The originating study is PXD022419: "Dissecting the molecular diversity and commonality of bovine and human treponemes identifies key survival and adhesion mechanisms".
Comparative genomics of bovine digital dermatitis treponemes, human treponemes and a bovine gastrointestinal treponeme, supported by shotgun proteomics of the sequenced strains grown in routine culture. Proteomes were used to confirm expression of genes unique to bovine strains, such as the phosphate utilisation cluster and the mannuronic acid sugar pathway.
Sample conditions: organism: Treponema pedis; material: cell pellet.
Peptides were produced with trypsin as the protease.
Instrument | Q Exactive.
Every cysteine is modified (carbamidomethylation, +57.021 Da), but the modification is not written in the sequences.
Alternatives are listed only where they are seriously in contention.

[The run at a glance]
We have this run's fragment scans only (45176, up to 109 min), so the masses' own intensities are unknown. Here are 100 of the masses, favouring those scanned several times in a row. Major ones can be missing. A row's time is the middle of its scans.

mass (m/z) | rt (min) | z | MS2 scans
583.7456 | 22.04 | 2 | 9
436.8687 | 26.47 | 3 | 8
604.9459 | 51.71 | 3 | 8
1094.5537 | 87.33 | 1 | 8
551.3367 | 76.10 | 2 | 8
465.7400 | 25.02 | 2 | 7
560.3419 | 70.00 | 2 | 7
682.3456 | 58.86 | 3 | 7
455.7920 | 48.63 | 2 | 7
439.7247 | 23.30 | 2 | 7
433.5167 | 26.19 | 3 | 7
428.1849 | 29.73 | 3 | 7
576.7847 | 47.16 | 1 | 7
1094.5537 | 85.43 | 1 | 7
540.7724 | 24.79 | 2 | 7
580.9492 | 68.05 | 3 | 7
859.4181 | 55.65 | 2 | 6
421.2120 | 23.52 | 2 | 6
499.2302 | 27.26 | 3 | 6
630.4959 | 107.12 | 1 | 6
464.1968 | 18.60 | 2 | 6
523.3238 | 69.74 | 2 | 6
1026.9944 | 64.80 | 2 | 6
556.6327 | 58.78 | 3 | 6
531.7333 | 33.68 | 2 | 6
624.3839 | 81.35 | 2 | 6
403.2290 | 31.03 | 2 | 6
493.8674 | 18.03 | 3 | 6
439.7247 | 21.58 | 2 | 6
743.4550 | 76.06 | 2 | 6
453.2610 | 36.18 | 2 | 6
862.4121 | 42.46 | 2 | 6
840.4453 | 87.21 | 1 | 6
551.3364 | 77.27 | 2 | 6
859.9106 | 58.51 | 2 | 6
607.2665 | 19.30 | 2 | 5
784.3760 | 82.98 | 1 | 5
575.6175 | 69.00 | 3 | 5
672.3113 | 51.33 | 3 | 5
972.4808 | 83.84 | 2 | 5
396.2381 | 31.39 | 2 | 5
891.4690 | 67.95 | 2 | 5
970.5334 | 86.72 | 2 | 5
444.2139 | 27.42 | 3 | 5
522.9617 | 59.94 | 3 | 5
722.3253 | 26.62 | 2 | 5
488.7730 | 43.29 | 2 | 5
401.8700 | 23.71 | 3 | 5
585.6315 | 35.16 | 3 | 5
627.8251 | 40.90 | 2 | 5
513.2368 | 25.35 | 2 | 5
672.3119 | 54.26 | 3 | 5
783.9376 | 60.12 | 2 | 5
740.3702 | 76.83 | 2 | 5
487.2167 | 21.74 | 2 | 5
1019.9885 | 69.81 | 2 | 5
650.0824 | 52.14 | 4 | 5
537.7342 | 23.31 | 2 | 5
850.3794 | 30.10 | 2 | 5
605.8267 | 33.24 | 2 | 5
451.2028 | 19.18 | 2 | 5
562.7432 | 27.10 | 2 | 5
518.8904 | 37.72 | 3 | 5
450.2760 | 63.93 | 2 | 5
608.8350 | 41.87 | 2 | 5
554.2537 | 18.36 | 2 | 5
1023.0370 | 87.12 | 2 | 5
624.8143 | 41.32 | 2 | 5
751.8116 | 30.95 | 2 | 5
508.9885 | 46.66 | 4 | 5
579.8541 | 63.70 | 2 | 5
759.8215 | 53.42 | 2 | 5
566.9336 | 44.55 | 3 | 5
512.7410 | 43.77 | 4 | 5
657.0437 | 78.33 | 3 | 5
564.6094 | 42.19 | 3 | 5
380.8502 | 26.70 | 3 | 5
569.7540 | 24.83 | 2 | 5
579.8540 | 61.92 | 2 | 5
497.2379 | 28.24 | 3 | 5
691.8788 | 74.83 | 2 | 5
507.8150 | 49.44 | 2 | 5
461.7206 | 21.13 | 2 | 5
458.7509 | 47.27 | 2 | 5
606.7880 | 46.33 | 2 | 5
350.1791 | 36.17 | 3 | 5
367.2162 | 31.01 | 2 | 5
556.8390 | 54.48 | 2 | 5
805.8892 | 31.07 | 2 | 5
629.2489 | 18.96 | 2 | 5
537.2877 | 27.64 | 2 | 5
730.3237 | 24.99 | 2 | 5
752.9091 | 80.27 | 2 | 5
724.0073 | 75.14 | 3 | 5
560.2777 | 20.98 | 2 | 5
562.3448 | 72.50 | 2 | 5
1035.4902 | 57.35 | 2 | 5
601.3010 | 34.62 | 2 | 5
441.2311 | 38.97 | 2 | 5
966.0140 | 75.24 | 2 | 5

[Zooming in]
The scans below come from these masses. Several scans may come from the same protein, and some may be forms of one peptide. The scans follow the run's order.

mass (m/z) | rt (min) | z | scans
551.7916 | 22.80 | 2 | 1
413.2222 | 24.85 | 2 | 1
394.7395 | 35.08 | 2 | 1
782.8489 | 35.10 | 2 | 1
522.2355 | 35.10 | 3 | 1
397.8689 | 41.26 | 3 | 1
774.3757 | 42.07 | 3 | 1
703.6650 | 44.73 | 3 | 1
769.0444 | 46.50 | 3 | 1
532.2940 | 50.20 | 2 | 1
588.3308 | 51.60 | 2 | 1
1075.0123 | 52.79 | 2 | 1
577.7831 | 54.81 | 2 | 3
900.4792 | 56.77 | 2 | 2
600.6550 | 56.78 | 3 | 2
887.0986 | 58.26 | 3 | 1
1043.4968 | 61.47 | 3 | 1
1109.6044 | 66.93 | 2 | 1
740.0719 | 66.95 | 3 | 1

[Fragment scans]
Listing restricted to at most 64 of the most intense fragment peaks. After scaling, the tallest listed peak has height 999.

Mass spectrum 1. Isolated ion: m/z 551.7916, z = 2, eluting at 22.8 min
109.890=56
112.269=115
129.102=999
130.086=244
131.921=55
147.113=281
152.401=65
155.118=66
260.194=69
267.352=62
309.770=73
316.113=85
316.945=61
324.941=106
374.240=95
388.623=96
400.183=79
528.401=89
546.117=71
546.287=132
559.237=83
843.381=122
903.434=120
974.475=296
Fragment annotation: 147.113 y_1; 260.194 y_2; 374.240 y_3; 546.287 y_5; 903.434 y_8; 974.475 y_9; 843.381 b_8; 129.102 y_1-H2O; 130.086 y_1-NH3; 316.113 int AED; 400.183 int LGDN
Plausible peptides:
- KAEDLGDNIK (prob. 99%)
From: Aspartate ammonia-lyase (aspA, S6A927, Treponema pedis)

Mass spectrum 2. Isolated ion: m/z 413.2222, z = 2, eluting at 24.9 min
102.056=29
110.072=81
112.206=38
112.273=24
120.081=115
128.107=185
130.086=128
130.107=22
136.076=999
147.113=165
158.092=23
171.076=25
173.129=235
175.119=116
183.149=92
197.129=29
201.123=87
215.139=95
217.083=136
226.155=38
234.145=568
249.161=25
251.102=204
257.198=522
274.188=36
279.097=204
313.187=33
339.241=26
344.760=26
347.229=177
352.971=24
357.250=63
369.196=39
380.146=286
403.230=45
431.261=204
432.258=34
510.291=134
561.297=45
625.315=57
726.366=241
Fragment annotation: 147.113 y_1; 234.145 y_2; 347.229 y_3; 510.291 y_4; 625.315 y_5; 726.366 y_6; 201.123 b_2; 130.086 y_1-NH3; 173.129 a_2; 217.083 int TD; 251.102 int DY-CO; 279.097 int DY; 380.146 int TDY; 136.076 Imm-Y
Plausible peptides:
- VTDYLSK (prob. 99%)
From: Aspartate ammonia-lyase (aspA, S6A927, Treponema pedis)

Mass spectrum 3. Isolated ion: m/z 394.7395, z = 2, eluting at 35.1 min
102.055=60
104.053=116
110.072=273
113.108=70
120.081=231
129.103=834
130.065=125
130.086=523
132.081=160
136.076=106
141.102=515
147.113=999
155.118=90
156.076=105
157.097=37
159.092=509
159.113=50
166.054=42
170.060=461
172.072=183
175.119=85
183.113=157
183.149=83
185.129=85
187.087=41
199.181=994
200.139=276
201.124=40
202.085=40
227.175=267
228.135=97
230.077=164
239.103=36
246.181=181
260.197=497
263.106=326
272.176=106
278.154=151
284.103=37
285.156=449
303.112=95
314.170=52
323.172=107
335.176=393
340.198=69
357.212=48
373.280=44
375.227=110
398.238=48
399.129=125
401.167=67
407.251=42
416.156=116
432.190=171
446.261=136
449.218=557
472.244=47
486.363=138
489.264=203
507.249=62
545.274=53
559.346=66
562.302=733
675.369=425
Fragment annotation: 147.113 y_1; 278.154 y_2; 335.176 y_3; 449.218 y_4; 562.302 y_5; 227.175 b_2; 129.103 y_1-H2O; 130.086 y_1-NH3; 432.190 y_4-NH3; 545.274 y_5-NH3; 199.181 a_2; 285.156 int ING; 303.112 int NGM; 398.238 int LING; 104.053 Imm-M
Plausible peptides:
- LLINGMK (prob. 95%)
From: Aspartate ammonia-lyase (aspA, S6A927, Treponema pedis)

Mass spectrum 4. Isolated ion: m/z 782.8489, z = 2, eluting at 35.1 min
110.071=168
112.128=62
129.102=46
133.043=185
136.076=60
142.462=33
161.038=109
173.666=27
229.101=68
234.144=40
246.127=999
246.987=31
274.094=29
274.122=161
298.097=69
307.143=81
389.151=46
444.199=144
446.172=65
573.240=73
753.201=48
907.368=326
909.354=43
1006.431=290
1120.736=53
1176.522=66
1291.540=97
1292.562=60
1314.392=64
Fragment annotation: 307.143 y_2; 444.199 y_3; 573.240 y_4; 907.368 y_7; 1006.431 y_8; 274.122 b_2; 389.151 b_3; 446.172 b_4; 129.102 y_1-H2O; 133.043 a_1; 246.127 a_2; 298.097 int HC; 110.071 Imm-H; 136.076 Imm-Y
Plausible peptides:
- CIDGIVGNYEHCK (prob. 99%)
From: Aspartate ammonia-lyase (aspA, S6A927, Treponema pedis)

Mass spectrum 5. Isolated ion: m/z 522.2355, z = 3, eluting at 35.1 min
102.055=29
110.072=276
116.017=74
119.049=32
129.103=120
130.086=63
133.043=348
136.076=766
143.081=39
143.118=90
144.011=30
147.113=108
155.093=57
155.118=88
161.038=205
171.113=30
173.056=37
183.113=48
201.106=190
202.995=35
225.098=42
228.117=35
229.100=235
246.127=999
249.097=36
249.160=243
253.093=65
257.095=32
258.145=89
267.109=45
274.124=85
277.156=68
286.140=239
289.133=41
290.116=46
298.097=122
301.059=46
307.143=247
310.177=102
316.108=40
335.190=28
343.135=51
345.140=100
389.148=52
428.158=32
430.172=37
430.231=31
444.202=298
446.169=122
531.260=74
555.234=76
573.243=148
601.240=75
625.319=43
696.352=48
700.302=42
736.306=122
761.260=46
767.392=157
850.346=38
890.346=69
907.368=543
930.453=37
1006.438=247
Same neutral mass as scan 4, in a different charge state and at about the same time. The peaks in common include that scan's b_2, b_3, b_4, y_2, y_3, y_4, y_7 and y_8.
Fragment annotation: 147.113 y_1; 307.143 y_2; 444.202 y_3; 573.243 y_4; 736.306 y_5; 850.346 y_6; 907.368 y_7; 1006.438 y_8; 274.124 b_2; 389.148 b_3; 446.169 b_4; 129.103 y_1-H2O; 130.086 y_1-NH3; 289.133 y_2-H2O; 290.116 y_2-NH3; 555.234 y_4-H2O; 890.346 y_7-NH3; 428.158 b_4-H2O; 133.043 a_1; 246.127 a_2; 143.118 int GI-CO; 171.113 int GI; 173.056 int DG; 249.097 int EH-H2O; 267.109 int EH; 286.140 int IDG; 298.097 int HC; 430.172 int YEH; 102.055 Imm-E; 110.072 Imm-H; 136.076 Imm-Y
Plausible peptides:
- CIDGIVGNYEHCK (prob. 99%)
From: Aspartate ammonia-lyase (aspA, S6A927, Treponema pedis)
Apparently also in the isolation window: LYAASDIYK (2+, m/z 522.28): 277.156 b_2; 310.177 y_2; 625.319 y_5; 696.352 y_6; 767.392 y_7; 930.453 y_8

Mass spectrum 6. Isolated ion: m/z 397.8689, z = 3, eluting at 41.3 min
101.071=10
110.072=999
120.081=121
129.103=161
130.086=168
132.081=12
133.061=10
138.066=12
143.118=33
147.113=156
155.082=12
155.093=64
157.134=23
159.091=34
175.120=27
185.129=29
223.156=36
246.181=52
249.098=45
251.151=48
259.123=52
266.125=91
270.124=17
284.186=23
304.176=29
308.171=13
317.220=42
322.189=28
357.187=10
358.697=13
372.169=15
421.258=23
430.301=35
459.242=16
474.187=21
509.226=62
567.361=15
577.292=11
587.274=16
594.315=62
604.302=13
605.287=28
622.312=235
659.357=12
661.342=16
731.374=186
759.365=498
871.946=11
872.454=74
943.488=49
Fragment annotation: 175.120 y_1; 459.242 y_3; 659.357 y_5; 110.072 Imm-H; 120.081 Imm-F
Plausible peptides:
- EAAFNSLFHR (prob. 40%)
- none of these (prob. 60%)
From: Methyl-accepting chemotaxis protein (TPE_1383, S5ZZU6, Treponema pedis), if the peptide is right
Apparently also in the isolation window: HQWGLHLAVK (3+, m/z 396.89): 147.113 y_1; 246.181 y_2; 266.125 b_2; 317.220 y_3; 430.301 y_4; 509.226 b_4; 567.361 y_5; 622.312 b_5; 759.365 b_6; 872.454 b_7; 943.488 b_8

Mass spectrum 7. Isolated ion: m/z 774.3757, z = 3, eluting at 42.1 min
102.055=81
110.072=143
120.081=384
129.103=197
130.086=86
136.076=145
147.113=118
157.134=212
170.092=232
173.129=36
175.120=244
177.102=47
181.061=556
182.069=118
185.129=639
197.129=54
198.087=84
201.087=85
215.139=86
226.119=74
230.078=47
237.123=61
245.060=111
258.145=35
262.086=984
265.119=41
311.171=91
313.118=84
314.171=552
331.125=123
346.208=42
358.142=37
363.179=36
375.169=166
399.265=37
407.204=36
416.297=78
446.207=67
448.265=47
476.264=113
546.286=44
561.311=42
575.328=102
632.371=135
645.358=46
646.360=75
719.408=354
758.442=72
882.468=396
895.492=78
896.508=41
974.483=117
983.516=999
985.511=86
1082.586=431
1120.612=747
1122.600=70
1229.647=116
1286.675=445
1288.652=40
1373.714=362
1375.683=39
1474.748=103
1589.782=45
Fragment annotation: 175.120 y_1; 416.297 y_3; 632.371 y_5; 719.408 y_6; 882.468 y_7; 983.516 y_8; 1082.586 y_9; 1229.647 y_10; 1286.675 y_11; 1373.714 y_12; 1474.748 y_13; 1589.782 y_14; 262.086 b_2; 375.169 b_3; 446.207 b_4; 399.265 y_3-NH3; 198.087 b_2-CH4SO; 245.060 b_2-NH3; 311.171 b_3-CH4SO; 358.142 b_3-NH3; 230.078 int ND; 237.123 int TY-CO; 265.119 int TY; 331.125 int TND; 102.055 Imm-E; 120.081 Imm-F; 136.076 Imm-Y
Plausible peptides:
- NM[+15.9949]IAATNDTSGFVTYSSELKR (prob. 99%)
From: Aspartate ammonia-lyase (aspA, S6A927, Treponema pedis)
Apparently also in the isolation window: LAEIPQHLVAEAQK (2+, m/z 773.93): 147.113 y_1; 185.129 b_2; 314.171 b_3; 346.208 y_3; 546.286 y_5; 645.358 y_6; 758.442 y_7; 1120.612 y_10

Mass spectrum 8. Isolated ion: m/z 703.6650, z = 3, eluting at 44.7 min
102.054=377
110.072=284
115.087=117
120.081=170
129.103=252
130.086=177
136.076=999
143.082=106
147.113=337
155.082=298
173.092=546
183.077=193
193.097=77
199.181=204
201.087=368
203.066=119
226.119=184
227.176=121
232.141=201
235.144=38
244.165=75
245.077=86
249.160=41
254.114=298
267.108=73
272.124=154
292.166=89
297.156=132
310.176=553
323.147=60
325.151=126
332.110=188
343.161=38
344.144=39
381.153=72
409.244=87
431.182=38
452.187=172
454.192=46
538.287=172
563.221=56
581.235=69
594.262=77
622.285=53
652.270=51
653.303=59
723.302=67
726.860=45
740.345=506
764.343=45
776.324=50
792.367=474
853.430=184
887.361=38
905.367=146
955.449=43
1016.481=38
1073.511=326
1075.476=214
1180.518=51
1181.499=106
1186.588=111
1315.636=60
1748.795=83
Fragment annotation: 147.113 y_1; 310.176 y_2; 409.244 y_3; 538.287 y_4; 740.345 y_6; 853.430 y_7; 1073.511 y_9; 1186.588 y_10; 1315.636 y_11; 726.860 y_12(2+); 201.087 b_2; 272.124 b_3; 343.161 b_4; 129.103 y_1-H2O; 130.086 y_1-NH3; 292.166 y_2-H2O; 183.077 b_2-H2O; 254.114 b_3-H2O; 325.151 b_4-H2O; 454.192 b_5-H2O; 776.324 b_8-H2O; 905.367 b_9-H2O; 1075.476 b_11-H2O; 102.054 a_1; 173.092 a_2; 115.087 int AA-CO; 143.082 int AA; 203.066 int SD; 245.077 int DE; 267.108 int HE; 323.147 int ANH; 332.110 int SDE; 344.144 int DEV; 381.153 int NHE; 452.187 int EANH; 110.072 Imm-H; 136.076 Imm-Y
Plausible peptides:
- EAAAEANHELGYLSDEVYK (prob. 99%)
From: Aspartate ammonia-lyase (aspA, S6A927, Treponema pedis)

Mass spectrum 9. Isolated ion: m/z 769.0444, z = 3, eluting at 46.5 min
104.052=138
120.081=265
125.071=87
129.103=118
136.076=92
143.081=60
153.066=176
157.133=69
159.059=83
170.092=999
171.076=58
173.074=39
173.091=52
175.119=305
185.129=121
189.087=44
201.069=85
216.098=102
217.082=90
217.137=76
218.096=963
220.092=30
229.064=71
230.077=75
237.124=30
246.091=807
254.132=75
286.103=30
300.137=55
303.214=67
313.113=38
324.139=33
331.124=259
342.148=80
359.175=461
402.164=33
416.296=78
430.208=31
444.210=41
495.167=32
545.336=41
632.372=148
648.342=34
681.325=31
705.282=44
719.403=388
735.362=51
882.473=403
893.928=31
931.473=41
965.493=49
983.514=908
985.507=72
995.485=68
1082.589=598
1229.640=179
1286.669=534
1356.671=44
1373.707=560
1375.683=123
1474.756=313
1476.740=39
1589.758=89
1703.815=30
Against scan 7, the neutral mass is about 15.99 Da lighter. Recurring here: that scan's y_7, y_8, y_9, y_10, y_11, y_12, y_13 and y_14. Moved by the same mass: that scan's b_2 to 246.091, b_3 to 359.175, b_4 to 430.208.
Fragment annotation: 175.119 y_1; 303.214 y_2; 416.296 y_3; 545.336 y_4; 632.372 y_5; 719.403 y_6; 882.473 y_7; 983.514 y_8; 1082.589 y_9; 1229.640 y_10; 1286.669 y_11; 1373.707 y_12; 1474.756 y_13; 1589.758 y_14; 1703.815 y_15; 246.091 b_2; 359.175 b_3; 430.208 b_4; 965.493 y_8-H2O; 1356.671 y_12-NH3; 893.928 y_16-H2O(2+); 229.064 b_2-NH3; 342.148 b_3-NH3; 218.096 a_2; 143.081 int AA; 157.133 int IA-CO; 171.076 int TS-H2O; 173.091 int AT; 185.129 int IA; 189.087 int TS; 216.098 int TN; 230.077 int ND; 402.164 int ATND; 104.052 Imm-M; 120.081 Imm-F; 136.076 Imm-Y
Plausible peptides:
- NMIAATNDTSGFVTYSSELKR (prob. 99%)
From: Aspartate ammonia-lyase (aspA, S6A927, Treponema pedis)
Apparently also in the isolation window: SENLVLM[+15.9949]SPEQFK (2+, m/z 769.39): 217.082 b_2; 331.124 b_3; 444.210 b_4; 735.362 y_6; 995.485 y_8

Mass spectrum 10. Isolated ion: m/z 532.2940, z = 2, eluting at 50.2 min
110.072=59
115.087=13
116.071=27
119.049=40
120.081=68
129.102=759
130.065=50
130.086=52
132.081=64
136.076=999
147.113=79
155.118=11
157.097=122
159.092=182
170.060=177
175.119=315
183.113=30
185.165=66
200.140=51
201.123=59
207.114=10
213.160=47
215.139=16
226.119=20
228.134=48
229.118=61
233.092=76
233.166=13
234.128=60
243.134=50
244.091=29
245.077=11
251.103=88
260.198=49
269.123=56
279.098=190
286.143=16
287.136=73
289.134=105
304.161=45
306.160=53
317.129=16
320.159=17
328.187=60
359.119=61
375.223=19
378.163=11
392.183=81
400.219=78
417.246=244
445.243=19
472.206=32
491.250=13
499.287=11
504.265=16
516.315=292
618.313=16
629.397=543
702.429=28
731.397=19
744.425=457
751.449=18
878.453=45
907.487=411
Fragment annotation: 175.119 y_1; 304.161 y_2; 417.246 y_3; 516.315 y_4; 629.397 y_5; 744.425 y_6; 907.487 y_7; 157.097 b_2; 320.159 b_3; 287.136 y_2-NH3; 400.219 y_3-NH3; 499.287 y_4-NH3; 445.243 y_7-H2O(2+); 129.102 a_2; 185.165 int LV-CO; 201.123 int DL-CO; 213.160 int LV; 215.139 int LE-CO; 229.118 int DL; 243.134 int LE; 251.103 int YD-CO; 279.098 int YD; 328.187 int DLV; 378.163 int VYD; 392.183 int YDL; 491.250 int VYDL; 136.076 Imm-Y
Plausible peptides:
- GVYDLVLER (prob. 99%)
From: Aspartate ammonia-lyase (aspA, S6A927, Treponema pedis)
Apparently also in the isolation window: WFLNEDIK (2+, m/z 532.78): 147.113 y_1; 260.198 y_2; 375.223 y_3; 504.265 y_4; 618.313 y_5; 731.397 y_6

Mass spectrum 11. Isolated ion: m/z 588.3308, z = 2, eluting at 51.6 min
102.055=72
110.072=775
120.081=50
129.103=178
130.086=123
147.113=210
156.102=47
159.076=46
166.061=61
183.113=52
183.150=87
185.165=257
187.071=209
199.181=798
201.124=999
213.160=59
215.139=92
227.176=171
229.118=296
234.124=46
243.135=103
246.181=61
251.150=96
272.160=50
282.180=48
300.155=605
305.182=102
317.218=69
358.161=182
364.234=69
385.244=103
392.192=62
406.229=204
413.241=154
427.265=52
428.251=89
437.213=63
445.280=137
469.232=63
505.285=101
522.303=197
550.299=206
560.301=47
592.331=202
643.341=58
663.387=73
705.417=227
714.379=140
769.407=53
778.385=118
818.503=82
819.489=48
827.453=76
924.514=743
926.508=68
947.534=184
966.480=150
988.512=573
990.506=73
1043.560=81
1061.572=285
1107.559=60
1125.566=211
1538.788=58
Fragment annotation: 147.113 y_1; 947.534 y_9; 229.118 b_2; 827.453 b_8; 129.103 y_1-H2O; 130.086 y_1-NH3; 201.124 a_2; 102.055 Imm-E
Plausible peptides:
- VEGTEVVLTTK (prob. 60%)
- none of these (prob. 40%)
From: Large ribosomal subunit protein uL6 (rplF, A0A1H9CJB0, Treponema bryantii), if the peptide is right
Apparently also in the isolation window: ILGELIHPIAM[+15.9949]DQGLK (3+, m/z 588.66): 227.176 b_2; 317.218 y_3; 413.241 b_4; 445.280 y_4; 560.301 y_5; 988.512 y_9; 1125.566 y_10

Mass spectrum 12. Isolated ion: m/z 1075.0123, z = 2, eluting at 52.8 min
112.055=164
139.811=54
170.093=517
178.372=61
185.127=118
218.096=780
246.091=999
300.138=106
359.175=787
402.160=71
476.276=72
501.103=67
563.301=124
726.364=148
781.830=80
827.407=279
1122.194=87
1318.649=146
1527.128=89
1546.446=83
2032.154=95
Relative to scan 9, this peptide measures about 156.10 Da lighter. Shared peaks include scan 9's b_2 and b_3. Moved by the same mass: scan 9's y_5 to 476.276 (y_4 here), y_6 to 563.301 (y_5 here), y_7 to 726.364 (y_6 here), y_8 to 827.407 (y_7 here), y_13 to 1318.649 (y_12 here).
Fragment annotation: 476.276 y_4; 563.301 y_5; 726.364 y_6; 827.407 y_7; 1318.649 y_12; 246.091 b_2; 359.175 b_3; 218.096 a_2; 185.127 int IA; 402.160 int ATND
Plausible peptides:
- NMIAATNDTSGFVTYSSELK (prob. 90%)
From: Aspartate ammonia-lyase (aspA, S6A927, Treponema pedis)

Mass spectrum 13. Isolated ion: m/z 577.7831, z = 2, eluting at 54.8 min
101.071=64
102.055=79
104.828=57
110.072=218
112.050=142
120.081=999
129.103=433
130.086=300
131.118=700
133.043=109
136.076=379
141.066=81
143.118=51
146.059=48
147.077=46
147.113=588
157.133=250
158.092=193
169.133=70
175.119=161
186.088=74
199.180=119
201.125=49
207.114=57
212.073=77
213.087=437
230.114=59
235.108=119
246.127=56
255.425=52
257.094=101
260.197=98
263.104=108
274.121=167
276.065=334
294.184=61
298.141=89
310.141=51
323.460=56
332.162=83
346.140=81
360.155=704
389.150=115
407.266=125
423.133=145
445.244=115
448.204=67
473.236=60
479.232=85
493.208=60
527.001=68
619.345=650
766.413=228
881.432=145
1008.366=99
Fragment annotation: 147.113 y_1; 260.197 y_2; 407.266 y_3; 619.345 y_5; 766.413 y_6; 881.432 y_7; 274.121 b_2; 389.150 b_3; 129.103 y_1-H2O; 130.086 y_1-NH3; 246.127 a_2; 360.155 int DFP; 423.133 int CDF; 473.236 int PDFI; 120.081 Imm-F; 133.043 Imm-C(cam)
Plausible peptides:
- LCDFPDFIK (prob. 99%)
From: Aspartate ammonia-lyase (aspA, S6A927, Treponema pedis)

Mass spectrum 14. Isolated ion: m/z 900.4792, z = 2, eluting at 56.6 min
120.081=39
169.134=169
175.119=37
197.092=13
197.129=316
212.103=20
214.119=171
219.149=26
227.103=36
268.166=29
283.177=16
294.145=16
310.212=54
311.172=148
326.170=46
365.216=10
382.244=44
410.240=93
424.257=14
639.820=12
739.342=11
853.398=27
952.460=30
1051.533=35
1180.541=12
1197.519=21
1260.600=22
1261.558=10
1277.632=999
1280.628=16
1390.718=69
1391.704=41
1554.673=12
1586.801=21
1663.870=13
Fragment annotation: 175.119 y_1; 853.398 y_6; 952.460 y_7; 1051.533 y_8; 1277.632 y_10; 1390.718 y_11; 214.119 b_2; 311.172 b_3; 410.240 b_4; 1260.600 y_10-NH3; 197.092 b_2-NH3; 294.145 b_3-NH3; 283.177 a_3; 382.244 a_4; 169.134 int PV-CO; 197.129 int PV; 212.103 int NP; 227.103 int PE; 310.212 int PVI; 326.170 int PEV; 424.257 int NPVI
Plausible peptides:
- VNPVIPEVVNQICYR (prob. 99%)
From: Aspartate ammonia-lyase (aspA, S6A927, Treponema pedis)

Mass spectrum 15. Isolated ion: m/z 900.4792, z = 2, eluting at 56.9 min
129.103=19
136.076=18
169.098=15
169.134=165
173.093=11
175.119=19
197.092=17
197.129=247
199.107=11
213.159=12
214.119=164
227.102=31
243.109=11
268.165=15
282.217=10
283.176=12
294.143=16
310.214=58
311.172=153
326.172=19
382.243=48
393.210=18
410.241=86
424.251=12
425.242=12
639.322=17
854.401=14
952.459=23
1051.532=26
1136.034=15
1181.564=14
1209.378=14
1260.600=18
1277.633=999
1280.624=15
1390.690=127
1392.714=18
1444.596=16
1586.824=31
The same precursor as scan 14 and at about the same time. The peaks in common include that scan's b_2, b_3, b_4, y_1, y_7, y_8, y_10 and y_11.
Fragment annotation: 175.119 y_1; 952.459 y_7; 1051.532 y_8; 1277.633 y_10; 639.322 y_10(2+); 1390.690 y_11; 1586.824 y_13; 214.119 b_2; 311.172 b_3; 410.241 b_4; 1260.600 y_10-NH3; 197.092 b_2-NH3; 294.143 b_3-NH3; 393.210 b_4-NH3; 283.176 a_3; 382.243 a_4; 169.134 int PV-CO; 197.129 int PV; 199.107 int PE-CO; 213.159 int VI; 227.102 int PE; 243.109 int NQ; 310.214 int PVI; 326.172 int PEV; 425.242 int PEVV; 136.076 Imm-Y
Plausible peptides:
- VNPVIPEVVNQICYR (prob. 99%)
From: Aspartate ammonia-lyase (aspA, S6A927, Treponema pedis)

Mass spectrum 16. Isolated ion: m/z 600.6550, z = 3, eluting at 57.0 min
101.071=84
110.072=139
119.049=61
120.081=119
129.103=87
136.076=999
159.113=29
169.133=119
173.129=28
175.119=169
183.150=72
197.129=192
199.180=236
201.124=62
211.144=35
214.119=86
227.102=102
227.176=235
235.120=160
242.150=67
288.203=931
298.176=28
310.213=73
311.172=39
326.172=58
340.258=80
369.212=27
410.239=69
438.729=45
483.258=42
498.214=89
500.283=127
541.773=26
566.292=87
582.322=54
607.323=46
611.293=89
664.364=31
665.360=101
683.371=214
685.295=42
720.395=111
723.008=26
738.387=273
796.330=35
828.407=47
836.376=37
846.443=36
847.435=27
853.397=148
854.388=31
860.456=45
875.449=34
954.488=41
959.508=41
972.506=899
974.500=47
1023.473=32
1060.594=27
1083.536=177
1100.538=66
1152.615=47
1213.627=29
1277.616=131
Same neutral mass as scan 14, at another charge and at about the same time. The peaks in common include scan 14's b_2, b_3, b_4, y_1 and y_6.
Fragment annotation: 175.119 y_1; 498.214 y_3; 611.293 y_4; 853.397 y_6; 214.119 b_2; 311.172 b_3; 410.239 b_4; 836.376 y_6-NH3; 310.213 int PVI; 326.172 int PEV; 101.071 Imm-Q; 136.076 Imm-Y
Plausible peptides:
- VNPVIPEVVNQICYR (prob. 99%)
From: Aspartate ammonia-lyase (aspA, S6A927, Treponema pedis)

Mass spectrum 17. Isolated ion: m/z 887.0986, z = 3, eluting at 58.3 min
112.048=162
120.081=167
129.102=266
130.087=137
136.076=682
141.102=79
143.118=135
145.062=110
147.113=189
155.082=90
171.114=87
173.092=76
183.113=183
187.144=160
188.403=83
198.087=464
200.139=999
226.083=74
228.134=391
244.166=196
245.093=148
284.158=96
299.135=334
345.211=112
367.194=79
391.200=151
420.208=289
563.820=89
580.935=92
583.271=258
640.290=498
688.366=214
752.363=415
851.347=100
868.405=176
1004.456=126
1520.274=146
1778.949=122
Fragment annotation: 147.113 y_1; 244.166 y_2; 345.211 y_3; 752.363 y_6; 228.134 b_2; 391.200 b_3; 129.102 y_1-H2O; 130.087 y_1-NH3; 688.366 y_6-CH4SO; 868.405 y_17-NH3(2+); 200.139 a_2; 143.118 int IG-CO; 155.082 int AT-H2O; 171.114 int IG; 173.092 int AT; 245.093 int PM[+15.9949]; 136.076 Imm-Y
Plausible peptides:
- NLYTINMGATAIGTGINSDPM[+15.9949]YTPK (prob. 90%)
From: Aspartate ammonia-lyase (aspA, S6A927, Treponema pedis)

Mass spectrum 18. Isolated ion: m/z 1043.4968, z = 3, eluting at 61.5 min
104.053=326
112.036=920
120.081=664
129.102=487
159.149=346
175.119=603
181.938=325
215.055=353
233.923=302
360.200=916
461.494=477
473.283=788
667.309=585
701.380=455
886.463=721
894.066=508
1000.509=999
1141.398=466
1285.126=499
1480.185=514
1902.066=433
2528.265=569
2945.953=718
Fragment annotation: 175.119 y_1; 360.200 y_3; 473.283 y_4; 1000.509 y_9; 667.309 b_5; 104.053 Imm-M; 120.081 Imm-F
Plausible peptides:
- FDKEFVVDMIQGGAGTSTNMNANEVIANR (prob. 90%)
From: Aspartate ammonia-lyase (aspA, S6A927, Treponema pedis)

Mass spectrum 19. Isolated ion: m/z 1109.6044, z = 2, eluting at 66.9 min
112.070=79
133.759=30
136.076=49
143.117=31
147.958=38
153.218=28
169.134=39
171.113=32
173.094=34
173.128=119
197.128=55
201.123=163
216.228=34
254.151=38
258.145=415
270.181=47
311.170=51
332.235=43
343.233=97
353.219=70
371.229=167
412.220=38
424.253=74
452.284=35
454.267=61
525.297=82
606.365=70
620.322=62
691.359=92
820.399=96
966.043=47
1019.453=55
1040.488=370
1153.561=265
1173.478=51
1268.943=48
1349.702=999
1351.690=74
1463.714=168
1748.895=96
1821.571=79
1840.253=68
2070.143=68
Fragment annotation: 620.322 y_6; 691.359 y_7; 820.399 y_8; 1040.488 y_10; 1153.561 y_11; 1349.702 y_13; 1463.714 y_14; 1748.895 y_17; 201.123 b_2; 258.145 b_3; 371.229 b_4; 353.219 b_4-H2O; 452.284 b_5-H2O; 173.128 a_2; 343.233 a_4; 143.117 int IG-CO; 169.134 int PV-CO; 171.113 int IG; 197.128 int PV; 270.181 int GLV; 311.170 int NPV; 424.253 int LNPV; 136.076 Imm-Y
Plausible peptides:
- SIGLVTALNPVIGYEASSDIAK (prob. 99%)
From: Aspartate ammonia-lyase (aspA, S6A927, Treponema pedis)

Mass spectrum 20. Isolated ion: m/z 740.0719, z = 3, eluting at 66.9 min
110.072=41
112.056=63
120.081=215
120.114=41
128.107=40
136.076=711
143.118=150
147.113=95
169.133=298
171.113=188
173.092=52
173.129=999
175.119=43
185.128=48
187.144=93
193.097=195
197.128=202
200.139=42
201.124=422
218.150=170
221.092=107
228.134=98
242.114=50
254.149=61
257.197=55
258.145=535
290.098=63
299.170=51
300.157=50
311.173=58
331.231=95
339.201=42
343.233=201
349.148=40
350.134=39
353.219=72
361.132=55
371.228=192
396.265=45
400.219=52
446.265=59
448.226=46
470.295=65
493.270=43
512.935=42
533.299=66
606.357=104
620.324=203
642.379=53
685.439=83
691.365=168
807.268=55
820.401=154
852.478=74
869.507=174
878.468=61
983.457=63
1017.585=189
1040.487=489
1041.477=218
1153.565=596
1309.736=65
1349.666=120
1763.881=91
The same neutral mass as scan 19, in a different charge state and at about the same time. Shared peaks include that scan's b_2, b_3, b_4, y_6, y_7, y_8, y_10 and y_11.
Fragment annotation: 147.113 y_1; 218.150 y_2; 331.231 y_3; 446.265 y_4; 533.299 y_5; 620.324 y_6; 691.365 y_7; 820.401 y_8; 983.457 y_9; 1040.487 y_10; 1153.565 y_11; 201.124 b_2; 258.145 b_3; 371.228 b_4; 470.295 b_5; 642.379 b_7; 869.507 b_9; 200.139 y_2-H2O; 353.219 b_4-H2O; 852.478 b_9-NH3; 173.129 a_2; 343.233 a_4; 143.118 int IG-CO; 169.133 int PV-CO; 171.113 int IG; 173.092 int TA; 185.128 int AL; 193.097 int GY-CO; 197.128 int PV; 221.092 int GY; 228.134 int LN; 290.098 int SSD; 299.170 int ALN; 300.157 int DIA; 311.173 int NPV; 350.134 int GYE; 361.132 int ASSD; 400.219 int TALN; 136.076 Imm-Y
Plausible peptides:
- SIGLVTALNPVIGYEASSDIAK (prob. 99%)
From: Aspartate ammonia-lyase (aspA, S6A927, Treponema pedis)

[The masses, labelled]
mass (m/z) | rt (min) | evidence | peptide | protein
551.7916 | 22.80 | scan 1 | KAEDLGDNIK | aspA
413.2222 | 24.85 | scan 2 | VTDYLSK | aspA
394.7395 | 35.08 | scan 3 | LLINGMK | aspA
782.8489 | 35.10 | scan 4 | CIDGIVGNYEHCK | aspA
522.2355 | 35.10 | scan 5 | CIDGIVGNYEHCK | aspA
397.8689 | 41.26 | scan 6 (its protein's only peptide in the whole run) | EAAFNSLFHR (only a guess) | Methyl-accepting chemotaxis protein (S5ZZU6), if the peptide is right (rests on one peptide)
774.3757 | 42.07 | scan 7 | NM[+15.9949]IAATNDTSGFVTYSSELKR | aspA
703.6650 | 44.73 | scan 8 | EAAAEANHELGYLSDEVYK | aspA
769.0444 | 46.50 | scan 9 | NMIAATNDTSGFVTYSSELKR | aspA
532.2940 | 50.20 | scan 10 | GVYDLVLER | aspA
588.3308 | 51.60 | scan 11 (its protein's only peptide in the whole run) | VEGTEVVLTTK (uncertain) | rplF, if the peptide is right (rests on one peptide)
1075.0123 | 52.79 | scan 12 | NMIAATNDTSGFVTYSSELK | aspA
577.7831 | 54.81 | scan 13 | LCDFPDFIK | aspA
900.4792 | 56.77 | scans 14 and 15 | VNPVIPEVVNQICYR | aspA
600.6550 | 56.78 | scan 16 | VNPVIPEVVNQICYR | aspA
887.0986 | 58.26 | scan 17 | NLYTINMGATAIGTGINSDPM[+15.9949]YTPK | aspA
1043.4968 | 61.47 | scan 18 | FDKEFVVDMIQGGAGTSTNMNANEVIANR | aspA
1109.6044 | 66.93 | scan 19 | SIGLVTALNPVIGYEASSDIAK | aspA
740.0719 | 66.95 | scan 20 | SIGLVTALNPVIGYEASSDIAK | aspA

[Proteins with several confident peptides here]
- Scans 1, 2, 3, 4, 5, 7, 8, 9, 10, 12, 13, 14, 15, 16, 17, 18, 19 and 20: 13 peptides of Aspartate ammonia-lyase (aspA, S6A927, Treponema pedis). These scans cover residues 27-35, 42-60, 74-102, 162-171, 209-240, 251-271, 313-327, 363-369, 375-387, 393-414 and 422-430 of its 454 residues.